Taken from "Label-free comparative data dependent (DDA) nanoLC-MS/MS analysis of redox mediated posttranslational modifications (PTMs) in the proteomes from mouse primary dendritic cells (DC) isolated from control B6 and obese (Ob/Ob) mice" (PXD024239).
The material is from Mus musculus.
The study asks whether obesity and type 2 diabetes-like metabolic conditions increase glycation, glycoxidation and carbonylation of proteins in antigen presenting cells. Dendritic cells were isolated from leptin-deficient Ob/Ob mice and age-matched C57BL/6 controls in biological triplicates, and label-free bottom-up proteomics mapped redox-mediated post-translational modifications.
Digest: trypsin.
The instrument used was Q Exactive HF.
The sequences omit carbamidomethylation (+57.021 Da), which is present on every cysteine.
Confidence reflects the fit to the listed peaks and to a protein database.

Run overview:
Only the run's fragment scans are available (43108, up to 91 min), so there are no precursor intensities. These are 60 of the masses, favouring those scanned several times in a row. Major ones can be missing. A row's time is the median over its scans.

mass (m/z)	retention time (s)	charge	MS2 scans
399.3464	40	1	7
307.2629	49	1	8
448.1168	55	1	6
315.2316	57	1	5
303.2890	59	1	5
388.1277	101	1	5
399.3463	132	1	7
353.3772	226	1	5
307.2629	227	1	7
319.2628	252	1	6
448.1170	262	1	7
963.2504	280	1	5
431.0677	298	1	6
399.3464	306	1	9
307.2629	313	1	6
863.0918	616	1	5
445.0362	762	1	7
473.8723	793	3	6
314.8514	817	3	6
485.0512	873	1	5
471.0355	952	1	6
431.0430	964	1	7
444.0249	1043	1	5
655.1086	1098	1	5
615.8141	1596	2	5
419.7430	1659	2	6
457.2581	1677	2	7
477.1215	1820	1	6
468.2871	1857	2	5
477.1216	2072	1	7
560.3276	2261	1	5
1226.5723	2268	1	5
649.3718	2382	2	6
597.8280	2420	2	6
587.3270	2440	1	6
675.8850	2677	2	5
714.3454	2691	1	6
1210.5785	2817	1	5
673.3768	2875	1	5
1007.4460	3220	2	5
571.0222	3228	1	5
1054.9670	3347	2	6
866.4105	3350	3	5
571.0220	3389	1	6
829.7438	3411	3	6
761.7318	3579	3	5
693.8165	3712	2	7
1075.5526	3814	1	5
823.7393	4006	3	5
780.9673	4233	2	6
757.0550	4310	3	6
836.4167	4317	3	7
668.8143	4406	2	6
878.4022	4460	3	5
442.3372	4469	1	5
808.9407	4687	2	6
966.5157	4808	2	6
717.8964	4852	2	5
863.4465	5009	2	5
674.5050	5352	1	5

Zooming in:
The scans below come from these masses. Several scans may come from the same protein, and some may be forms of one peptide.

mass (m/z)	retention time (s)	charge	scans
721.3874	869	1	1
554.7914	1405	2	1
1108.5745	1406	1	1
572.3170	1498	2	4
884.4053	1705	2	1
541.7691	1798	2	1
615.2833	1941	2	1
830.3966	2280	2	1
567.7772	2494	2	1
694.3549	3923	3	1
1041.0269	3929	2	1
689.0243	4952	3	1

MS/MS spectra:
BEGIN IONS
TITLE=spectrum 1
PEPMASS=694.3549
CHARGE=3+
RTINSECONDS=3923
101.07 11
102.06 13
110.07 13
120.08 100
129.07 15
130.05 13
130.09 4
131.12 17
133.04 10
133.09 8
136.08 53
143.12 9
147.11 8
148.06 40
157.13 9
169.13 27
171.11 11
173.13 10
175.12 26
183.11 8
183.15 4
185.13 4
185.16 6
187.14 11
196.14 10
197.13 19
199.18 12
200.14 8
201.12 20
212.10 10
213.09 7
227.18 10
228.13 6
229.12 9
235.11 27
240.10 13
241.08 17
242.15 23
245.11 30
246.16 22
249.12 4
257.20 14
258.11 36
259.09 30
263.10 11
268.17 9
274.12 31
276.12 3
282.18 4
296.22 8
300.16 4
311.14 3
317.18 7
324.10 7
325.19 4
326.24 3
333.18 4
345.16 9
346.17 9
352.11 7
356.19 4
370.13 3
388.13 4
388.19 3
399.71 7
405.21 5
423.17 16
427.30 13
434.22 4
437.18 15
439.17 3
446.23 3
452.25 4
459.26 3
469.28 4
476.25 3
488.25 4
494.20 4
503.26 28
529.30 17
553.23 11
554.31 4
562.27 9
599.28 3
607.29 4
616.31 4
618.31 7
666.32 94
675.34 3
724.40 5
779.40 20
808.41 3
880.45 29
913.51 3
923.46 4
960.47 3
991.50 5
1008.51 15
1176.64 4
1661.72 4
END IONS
ID: LQNLM[Oxidation]LCALQTIYGAEAR (confidence 99%)
Protein: Succinate dehydrogenase [ubiquinone] flavoprotein subunit, mitochondrial (Sdha, Q8K2B3)
Marked peaks: immonium Q at 101.07 | immonium E at 102.06 | immonium C(cam) at 133.04 | immonium Y at 136.08 | y1 at 175.12 | int(GAE-H2O) at 240.10 | b2 at 242.15 | y2 at 246.16 | int(GAE) at 258.11 | int(LCA) at 345.16 | b3 at 356.19 | int(IYGA) at 405.21 | y4 at 446.23 | b4-NH3 at 452.25 | b4 at 469.28 | int(NLM[Oxidation]L) at 488.25 | y5 at 503.26 | b5-NH3 at 599.28 | b5 at 616.31 | y6 at 666.32 | y7 at 779.40 | y8 at 880.45 | b8 at 960.47 | y9-NH3 at 991.50 | y9 at 1008.51

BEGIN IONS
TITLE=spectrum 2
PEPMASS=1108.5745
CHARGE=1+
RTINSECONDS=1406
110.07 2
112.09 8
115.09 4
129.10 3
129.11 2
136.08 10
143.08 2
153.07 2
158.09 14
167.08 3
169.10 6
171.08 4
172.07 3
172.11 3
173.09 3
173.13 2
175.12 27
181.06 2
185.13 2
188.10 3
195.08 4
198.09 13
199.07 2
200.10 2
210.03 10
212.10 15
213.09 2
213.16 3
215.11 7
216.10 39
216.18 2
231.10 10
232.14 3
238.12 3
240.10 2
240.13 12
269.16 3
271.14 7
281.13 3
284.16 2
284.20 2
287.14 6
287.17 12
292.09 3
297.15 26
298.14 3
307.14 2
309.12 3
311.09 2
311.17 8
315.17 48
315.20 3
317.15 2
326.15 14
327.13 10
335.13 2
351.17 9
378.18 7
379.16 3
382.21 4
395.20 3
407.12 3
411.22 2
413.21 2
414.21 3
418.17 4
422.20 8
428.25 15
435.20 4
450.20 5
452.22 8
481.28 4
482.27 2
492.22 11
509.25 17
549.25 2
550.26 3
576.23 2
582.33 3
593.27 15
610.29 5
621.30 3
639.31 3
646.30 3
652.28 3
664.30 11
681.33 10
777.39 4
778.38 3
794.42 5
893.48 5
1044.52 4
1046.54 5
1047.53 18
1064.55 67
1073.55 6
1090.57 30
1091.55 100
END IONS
ID: NTVIATGGYGR (confidence 99%)
Protein: Succinate dehydrogenase [ubiquinone] flavoprotein subunit, mitochondrial (Sdha, Q8K2B3)
Marked peaks: immonium R-NH3 at 112.09 | immonium R at 129.11 | immonium Y at 136.08 | int(AT) at 173.09 | y1 at 175.12 | a2 at 188.10 | int(VI) at 213.16 | b2 at 216.10 | y2 at 232.14 | int(ATGG) at 287.14 | a3 at 287.17 | b3 at 315.17 | int(GGYG) at 335.13 | int(TGGY) at 379.16 | y3 at 395.20 | b4 at 428.25 | y4 at 452.22 | b5-H2O at 481.28 | b5-NH3 at 482.27 | y5-NH3 at 492.22 | y5 at 509.25 | b6-H2O at 582.33 | y6-NH3 at 593.27 | y6 at 610.29 | y7-NH3 at 664.30 | y7 at 681.33 | y8-NH3 at 777.39 | y8 at 794.42 | y9 at 893.48 | p-H2O at 1090.57 | p-NH3 at 1091.55

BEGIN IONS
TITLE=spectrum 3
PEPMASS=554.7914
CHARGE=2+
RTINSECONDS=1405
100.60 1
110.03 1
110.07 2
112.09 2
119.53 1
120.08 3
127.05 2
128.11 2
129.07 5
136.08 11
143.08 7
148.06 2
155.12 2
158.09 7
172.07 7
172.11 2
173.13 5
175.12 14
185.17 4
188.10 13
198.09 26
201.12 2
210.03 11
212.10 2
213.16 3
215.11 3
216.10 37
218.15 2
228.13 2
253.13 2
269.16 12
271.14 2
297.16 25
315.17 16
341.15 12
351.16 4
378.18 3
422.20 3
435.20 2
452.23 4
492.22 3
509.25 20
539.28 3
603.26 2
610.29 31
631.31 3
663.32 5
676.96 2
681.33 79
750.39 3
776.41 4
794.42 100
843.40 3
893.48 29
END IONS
Same neutral mass as scan 2, in a different charge state and at about the same time. Shared peaks include that scan's b3, y1, y4, y5, y6, y7, y8 and y9.
ID: NTVIATGGYGR (confidence 99%)
Protein: Succinate dehydrogenase [ubiquinone] flavoprotein subunit, mitochondrial (Sdha, Q8K2B3)
Marked peaks: immonium R-NH3 at 112.09 | immonium Y at 136.08 | y1-NH3 at 158.09 | int(TV-CO) at 173.13 | y1 at 175.12 | int(VI-CO) at 185.17 | a2 at 188.10 | b2-H2O at 198.09 | int(TV) at 201.12 | int(VI) at 213.16 | y2-NH3 at 215.11 | b2 at 216.10 | b3-H2O at 297.16 | b3 at 315.17 | y3-NH3 at 378.18 | y4-NH3 at 435.20 | y4 at 452.23 | y5-NH3 at 492.22 | y5 at 509.25 | y6 at 610.29 | y7-H2O at 663.32 | y7 at 681.33 | y8-H2O at 776.41 | y8 at 794.42 | y9 at 893.48

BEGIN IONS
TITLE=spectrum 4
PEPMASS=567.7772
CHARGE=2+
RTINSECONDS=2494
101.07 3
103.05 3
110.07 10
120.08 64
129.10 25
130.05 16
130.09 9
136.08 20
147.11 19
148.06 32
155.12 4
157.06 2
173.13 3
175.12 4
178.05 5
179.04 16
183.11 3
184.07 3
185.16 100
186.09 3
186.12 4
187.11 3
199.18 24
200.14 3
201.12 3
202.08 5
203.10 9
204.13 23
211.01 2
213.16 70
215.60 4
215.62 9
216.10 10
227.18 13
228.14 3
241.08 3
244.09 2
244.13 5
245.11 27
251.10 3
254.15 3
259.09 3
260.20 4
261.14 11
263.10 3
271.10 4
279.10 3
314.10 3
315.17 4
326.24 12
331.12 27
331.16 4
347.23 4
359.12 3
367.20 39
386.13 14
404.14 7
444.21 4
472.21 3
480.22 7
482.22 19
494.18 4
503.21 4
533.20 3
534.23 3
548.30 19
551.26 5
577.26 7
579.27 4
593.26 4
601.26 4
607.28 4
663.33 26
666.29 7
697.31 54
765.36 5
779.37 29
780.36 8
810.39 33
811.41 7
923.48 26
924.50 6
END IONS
ID: none found
A peptide near this m/z would explain some peaks: VLLLSQDYGK (2+, m/z 568.32): y1 at 147.11 | y2 at 204.13 | b2 at 213.16 | b3 at 326.24 | y3 at 367.20 | y4 at 482.22 | y6 at 697.31 | y8 at 923.48

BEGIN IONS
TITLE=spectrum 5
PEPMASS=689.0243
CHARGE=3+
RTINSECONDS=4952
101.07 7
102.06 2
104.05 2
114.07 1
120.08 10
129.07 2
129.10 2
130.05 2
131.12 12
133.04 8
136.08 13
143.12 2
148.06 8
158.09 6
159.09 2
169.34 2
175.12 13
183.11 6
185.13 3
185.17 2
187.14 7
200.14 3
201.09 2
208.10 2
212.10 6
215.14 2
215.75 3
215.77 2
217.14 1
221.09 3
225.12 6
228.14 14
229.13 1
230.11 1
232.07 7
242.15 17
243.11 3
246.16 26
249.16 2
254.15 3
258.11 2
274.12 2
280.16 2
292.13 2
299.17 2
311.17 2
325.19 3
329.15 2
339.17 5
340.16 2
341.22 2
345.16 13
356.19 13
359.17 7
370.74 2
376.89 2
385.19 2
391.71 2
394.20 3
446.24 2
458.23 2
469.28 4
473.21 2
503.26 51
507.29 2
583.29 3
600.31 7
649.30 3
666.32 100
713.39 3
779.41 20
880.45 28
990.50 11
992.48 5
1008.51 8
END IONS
Relative to scan 1, the neutral mass is about 15.99 Da lighter. Shared peaks include that scan's y1, y2, y4, y5, y6, y7, y8 and y9. Shifted by that mass: that scan's b5 to 600.31.
ID: LQNLMLCALQTIYGAEAR (confidence 99%)
Protein: Succinate dehydrogenase [ubiquinone] flavoprotein subunit, mitochondrial (Sdha, Q8K2B3)
Marked peaks: immonium Q at 101.07 | immonium E at 102.06 | immonium M at 104.05 | int(GA) at 129.07 | immonium C(cam) at 133.04 | immonium Y at 136.08 | y1-NH3 at 158.09 | y1 at 175.12 | int(AL) at 185.13 | int(TI-CO) at 187.14 | int(NL-CO) at 200.14 | int(AE) at 201.09 | int(QT-H2O) at 212.10 | int(TI) at 215.14 | int(YG) at 221.09 | b2-NH3 at 225.12 | int(NL) at 228.14 | y2-NH3 at 229.13 | int(QT) at 230.11 | int(CA) at 232.07 | b2 at 242.15 | int(QN) at 243.11 | y2 at 246.16 | int(GAE) at 258.11 | int(LC) at 274.12 | int(YGA) at 292.13 | b3-NH3 at 339.17 | int(LCA) at 345.16 | b3 at 356.19 | int(NLM) at 359.17 | y4 at 446.24 | b4 at 469.28 | y5 at 503.26 | b5-NH3 at 583.29 | b5 at 600.31 | y6 at 666.32 | y7 at 779.41 | y8 at 880.45 | y9-H2O at 990.50 | y9 at 1008.51

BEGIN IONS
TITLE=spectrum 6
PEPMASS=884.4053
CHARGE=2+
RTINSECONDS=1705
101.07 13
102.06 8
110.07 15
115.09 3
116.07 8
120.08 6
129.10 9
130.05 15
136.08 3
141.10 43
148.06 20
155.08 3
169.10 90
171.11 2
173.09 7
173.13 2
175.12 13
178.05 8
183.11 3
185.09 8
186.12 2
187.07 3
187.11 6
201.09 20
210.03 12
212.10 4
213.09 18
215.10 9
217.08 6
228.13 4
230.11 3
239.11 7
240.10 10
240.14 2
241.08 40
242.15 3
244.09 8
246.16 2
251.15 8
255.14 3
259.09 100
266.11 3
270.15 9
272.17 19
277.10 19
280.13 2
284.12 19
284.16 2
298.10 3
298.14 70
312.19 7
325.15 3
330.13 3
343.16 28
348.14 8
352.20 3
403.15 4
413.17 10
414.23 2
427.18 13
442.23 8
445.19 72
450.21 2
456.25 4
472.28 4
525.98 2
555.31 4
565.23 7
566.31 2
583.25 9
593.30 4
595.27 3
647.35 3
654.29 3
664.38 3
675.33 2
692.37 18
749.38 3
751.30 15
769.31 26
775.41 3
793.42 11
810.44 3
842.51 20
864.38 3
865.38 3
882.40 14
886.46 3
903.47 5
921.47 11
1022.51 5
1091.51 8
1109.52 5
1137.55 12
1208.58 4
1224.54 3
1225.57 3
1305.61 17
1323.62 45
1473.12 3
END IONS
ID: VDQVLHTQTDADPAEE (confidence 99%)
Protein: Thimet oligopeptidase (Thop1, Q8C1A5)
Marked peaks: immonium Q at 101.07 | immonium E at 102.06 | immonium H at 110.07 | y1-H2O at 130.05 | y1 at 148.06 | a2 at 187.11 | b2 at 215.10 | y2-H2O at 259.09 | y2 at 277.10 | int(PAE-H2O) at 280.13 | int(ADP) at 284.12 | int(PAE) at 298.14 | b3-H2O at 325.15 | y3-H2O at 330.13 | b3 at 343.16 | y3 at 348.14 | int(LHT) at 352.20 | int(TDAD) at 403.15 | int(DPAE) at 413.17 | a4 at 414.23 | y4-H2O at 427.18 | b4 at 442.23 | y4 at 445.19 | int(DQVL) at 456.25 | b5 at 555.31 | a6 at 664.38 | b6 at 692.37 | b7-H2O at 775.41 | b7 at 793.42 | b8-H2O at 903.47 | b8 at 921.47 | b10 at 1137.55 | b11 at 1208.58 | b12-H2O at 1305.61 | b12 at 1323.62

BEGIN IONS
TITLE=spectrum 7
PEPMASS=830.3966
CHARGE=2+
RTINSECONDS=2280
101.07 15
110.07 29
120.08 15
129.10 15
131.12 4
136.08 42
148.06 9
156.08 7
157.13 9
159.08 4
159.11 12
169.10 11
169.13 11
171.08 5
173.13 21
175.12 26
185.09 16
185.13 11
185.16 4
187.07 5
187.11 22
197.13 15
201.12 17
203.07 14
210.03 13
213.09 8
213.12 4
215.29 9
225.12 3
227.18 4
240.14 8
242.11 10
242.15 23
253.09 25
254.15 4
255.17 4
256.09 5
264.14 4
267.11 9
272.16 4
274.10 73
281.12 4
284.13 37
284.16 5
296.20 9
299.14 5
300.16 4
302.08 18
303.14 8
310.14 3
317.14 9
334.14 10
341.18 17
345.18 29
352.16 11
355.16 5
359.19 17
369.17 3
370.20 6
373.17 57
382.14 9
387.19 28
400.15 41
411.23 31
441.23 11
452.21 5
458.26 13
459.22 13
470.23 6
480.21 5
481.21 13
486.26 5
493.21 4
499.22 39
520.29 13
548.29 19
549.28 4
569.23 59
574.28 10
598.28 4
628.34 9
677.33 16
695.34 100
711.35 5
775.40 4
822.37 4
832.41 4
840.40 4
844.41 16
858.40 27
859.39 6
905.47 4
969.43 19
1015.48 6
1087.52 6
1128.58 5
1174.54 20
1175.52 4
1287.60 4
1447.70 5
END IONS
ID: VSDAISTQYPVVDHE (confidence 99%)
Protein: Succinate dehydrogenase [ubiquinone] flavoprotein subunit, mitochondrial (Sdha, Q8K2B3)
Marked peaks: immonium Q at 101.07 | immonium H at 110.07 | immonium Y at 136.08 | y1 at 148.06 | a2 at 159.11 | b2-H2O at 169.10 | b2 at 187.11 | int(AIS-H2O) at 254.15 | int(SDA-H2O) at 256.09 | y2-H2O at 267.11 | int(AIS) at 272.16 | int(SDA) at 274.10 | b3-H2O at 284.13 | int(PVV) at 296.20 | int(STQ-H2O) at 299.14 | int(DAI) at 300.16 | int(STQ) at 317.14 | a4 at 345.18 | int(VDH) at 352.16 | b4-H2O at 355.16 | b4 at 373.17 | y3-H2O at 382.14 | int(SDAI) at 387.19 | y3 at 400.15 | int(PVVD) at 411.23 | a5 at 458.26 | int(STQY) at 480.21 | y4-H2O at 481.21 | b5 at 486.26 | y4 at 499.22 | y5 at 598.28 | y6-H2O at 677.33 | y6 at 695.34 | y7-H2O at 840.40 | y7 at 858.40 | y8-NH3 at 969.43 | y10 at 1174.54

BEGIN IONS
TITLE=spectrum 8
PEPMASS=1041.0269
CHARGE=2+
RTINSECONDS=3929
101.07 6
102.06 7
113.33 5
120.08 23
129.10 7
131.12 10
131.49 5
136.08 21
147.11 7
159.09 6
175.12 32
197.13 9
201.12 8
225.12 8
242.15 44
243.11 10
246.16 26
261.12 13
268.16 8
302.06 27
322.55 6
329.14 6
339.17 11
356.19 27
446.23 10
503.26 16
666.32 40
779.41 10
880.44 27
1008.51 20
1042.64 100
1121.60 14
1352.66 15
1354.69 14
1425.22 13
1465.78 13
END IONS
The same neutral mass as scan 1, at another charge and at about the same time. Shared peaks include that scan's y1, y2, y4, y5, y6, y7, y8 and y9.
ID: LQNLM[Oxidation]LCALQTIYGAEAR (confidence 99%)
Protein: Succinate dehydrogenase [ubiquinone] flavoprotein subunit, mitochondrial (Sdha, Q8K2B3)
Marked peaks: immonium Q at 101.07 | immonium E at 102.06 | immonium Y at 136.08 | y1 at 175.12 | b2-NH3 at 225.12 | b2 at 242.15 | int(QN) at 243.11 | y2 at 246.16 | int(LM[Oxidation]) at 261.12 | b3-NH3 at 339.17 | b3 at 356.19 | y4 at 446.23 | y5 at 503.26 | y6 at 666.32 | y7 at 779.41 | y8 at 880.44 | y9 at 1008.51 | y10 at 1121.60 | y12 at 1352.66

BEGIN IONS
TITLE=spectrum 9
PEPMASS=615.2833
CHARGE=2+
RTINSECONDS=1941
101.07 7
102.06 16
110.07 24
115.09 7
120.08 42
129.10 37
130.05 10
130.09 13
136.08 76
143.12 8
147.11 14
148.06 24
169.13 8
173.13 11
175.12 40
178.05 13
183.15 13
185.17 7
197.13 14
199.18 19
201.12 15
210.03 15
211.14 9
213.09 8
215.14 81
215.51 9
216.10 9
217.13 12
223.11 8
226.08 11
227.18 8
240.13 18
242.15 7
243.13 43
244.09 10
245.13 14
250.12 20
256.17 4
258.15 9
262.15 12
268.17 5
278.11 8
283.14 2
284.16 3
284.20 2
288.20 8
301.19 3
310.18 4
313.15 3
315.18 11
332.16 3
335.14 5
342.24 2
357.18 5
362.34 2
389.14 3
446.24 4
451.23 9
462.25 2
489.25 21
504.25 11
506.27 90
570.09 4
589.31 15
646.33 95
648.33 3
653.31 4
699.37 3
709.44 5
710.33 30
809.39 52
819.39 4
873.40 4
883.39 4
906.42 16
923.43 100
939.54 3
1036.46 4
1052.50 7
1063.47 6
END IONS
ID: LENYGM[Oxidation]PFSR (confidence 99%)
Protein: Succinate dehydrogenase [ubiquinone] flavoprotein subunit, mitochondrial (Sdha, Q8K2B3)
Marked peaks: immonium E at 102.06 | immonium F at 120.08 | immonium Y at 136.08 | y1 at 175.12 | a2 at 215.14 | b2 at 243.13 | y2 at 262.15 | int(PFS) at 332.16 | int(NYG) at 335.14 | b3 at 357.18 | y4-NH3 at 489.25 | y4 at 506.27 | y5-CH4SO at 589.31 | y6-CH4SO at 646.33 | y5 at 653.31 | y6 at 710.33 | y7-CH4SO at 809.39 | y7 at 873.40 | y8-CH4SO at 923.43

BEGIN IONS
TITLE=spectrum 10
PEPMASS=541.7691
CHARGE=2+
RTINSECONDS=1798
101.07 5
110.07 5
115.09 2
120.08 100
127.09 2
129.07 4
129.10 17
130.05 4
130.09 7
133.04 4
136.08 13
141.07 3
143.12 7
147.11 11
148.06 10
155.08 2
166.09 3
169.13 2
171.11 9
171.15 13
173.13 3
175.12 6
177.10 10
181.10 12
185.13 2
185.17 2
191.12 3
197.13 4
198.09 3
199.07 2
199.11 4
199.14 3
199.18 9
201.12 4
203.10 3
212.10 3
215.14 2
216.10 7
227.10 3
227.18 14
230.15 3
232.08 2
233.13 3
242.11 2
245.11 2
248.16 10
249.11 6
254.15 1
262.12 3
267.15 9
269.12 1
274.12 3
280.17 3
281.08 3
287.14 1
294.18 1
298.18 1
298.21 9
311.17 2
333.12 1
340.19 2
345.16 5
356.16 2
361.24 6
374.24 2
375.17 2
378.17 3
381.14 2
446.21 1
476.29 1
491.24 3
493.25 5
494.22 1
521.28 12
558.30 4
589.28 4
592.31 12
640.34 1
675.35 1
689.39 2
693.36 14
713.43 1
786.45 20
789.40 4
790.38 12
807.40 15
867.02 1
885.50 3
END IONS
ID: AGFNTACLTK (confidence 99%)
Protein: Succinate dehydrogenase [ubiquinone] flavoprotein subunit, mitochondrial (Sdha, Q8K2B3)
Marked peaks: a2 at 101.07 | immonium F at 120.08 | b2 at 129.07 | y1-H2O at 129.10 | y1-NH3 at 130.09 | immonium C(cam) at 133.04 | y1 at 147.11 | int(LT-H2O) at 197.13 | int(NT-H2O) at 198.09 | int(LT) at 215.14 | int(NT) at 216.10 | y2-H2O at 230.15 | int(AC) at 232.08 | y2 at 248.16 | int(FN) at 262.12 | int(NTA-H2O) at 269.12 | int(CL) at 274.12 | int(NTA) at 287.14 | int(TAC) at 333.12 | y3 at 361.24 | int(CLT) at 375.17 | int(TACL) at 446.21 | y4 at 521.28 | y5 at 592.31 | y6-H2O at 675.35 | y6 at 693.36 | y7-H2O at 789.40 | y7-NH3 at 790.38 | y7 at 807.40

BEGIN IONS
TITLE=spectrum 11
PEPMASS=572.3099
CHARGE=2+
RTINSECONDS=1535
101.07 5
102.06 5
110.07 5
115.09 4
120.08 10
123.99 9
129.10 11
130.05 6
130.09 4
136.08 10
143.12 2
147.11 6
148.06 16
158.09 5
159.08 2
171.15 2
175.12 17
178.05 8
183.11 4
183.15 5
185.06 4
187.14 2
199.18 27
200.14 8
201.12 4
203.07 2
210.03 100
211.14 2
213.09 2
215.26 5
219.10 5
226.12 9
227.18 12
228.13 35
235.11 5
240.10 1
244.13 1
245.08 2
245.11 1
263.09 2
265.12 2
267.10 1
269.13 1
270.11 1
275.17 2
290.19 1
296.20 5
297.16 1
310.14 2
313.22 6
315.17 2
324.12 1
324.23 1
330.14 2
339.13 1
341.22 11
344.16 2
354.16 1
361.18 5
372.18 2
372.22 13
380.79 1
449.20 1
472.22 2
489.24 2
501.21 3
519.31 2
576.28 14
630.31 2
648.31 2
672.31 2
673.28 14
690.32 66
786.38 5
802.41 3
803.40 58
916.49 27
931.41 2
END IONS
ID: GGILINSQGER (confidence 99%)
Protein: Succinate dehydrogenase [ubiquinone] flavoprotein subunit, mitochondrial (Sdha, Q8K2B3)
Marked peaks: immonium Q at 101.07 | immonium E at 102.06 | y1-NH3 at 158.09 | y1 at 175.12 | int(IL-CO) at 199.18 | a3 at 200.14 | int(IL) at 227.18 | b3 at 228.13 | a4 at 313.22 | int(INS) at 315.17 | b4 at 341.22 | y3-NH3 at 344.16 | y3 at 361.18 | y4-NH3 at 472.22 | y4 at 489.24 | y5 at 576.28 | y6-H2O at 672.31 | y6-NH3 at 673.28 | y6 at 690.32 | y7-NH3 at 786.38 | y7 at 803.40 | y8 at 916.49

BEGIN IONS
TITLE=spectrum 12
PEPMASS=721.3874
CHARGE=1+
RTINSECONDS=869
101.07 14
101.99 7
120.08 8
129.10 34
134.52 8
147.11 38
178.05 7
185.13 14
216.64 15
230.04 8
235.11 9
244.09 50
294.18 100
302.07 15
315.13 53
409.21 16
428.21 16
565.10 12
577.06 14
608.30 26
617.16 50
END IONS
ID: DAGALFK (confidence 95%)
Protein: Caspase-7 (Casp7, P97864)
Marked peaks: immonium F at 120.08 | y1-H2O at 129.10 | y1 at 147.11 | int(AL) at 185.13 | b3 at 244.09 | y2 at 294.18 | b4 at 315.13 | b5 at 428.21

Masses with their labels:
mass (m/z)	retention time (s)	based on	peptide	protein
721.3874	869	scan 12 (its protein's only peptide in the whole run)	DAGALFK	Casp7 (rests on one peptide)
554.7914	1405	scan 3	NTVIATGGYGR	Sdha
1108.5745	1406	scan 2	NTVIATGGYGR	Sdha
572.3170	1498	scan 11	GGILINSQGER	Sdha
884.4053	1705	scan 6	VDQVLHTQTDADPAEE	Thop1
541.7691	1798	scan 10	AGFNTACLTK	Sdha
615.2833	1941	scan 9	LENYGM[Oxidation]PFSR	Sdha
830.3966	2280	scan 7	VSDAISTQYPVVDHE	Sdha
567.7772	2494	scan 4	unassigned	-
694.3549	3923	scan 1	LQNLM[Oxidation]LCALQTIYGAEAR	Sdha
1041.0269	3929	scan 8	LQNLM[Oxidation]LCALQTIYGAEAR	Sdha
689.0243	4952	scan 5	LQNLMLCALQTIYGAEAR	Sdha

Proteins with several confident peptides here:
- Scans 1, 2, 3, 5, 7, 8, 9, 10 and 11: 6 peptides of Succinate dehydrogenase [ubiquinone] flavoprotein subunit, mitochondrial (Sdha, Q8K2B3). These scans cover residues 47-61, 83-92, 153-162, 251-261, 315-325 and 568-585 of its 664 residues.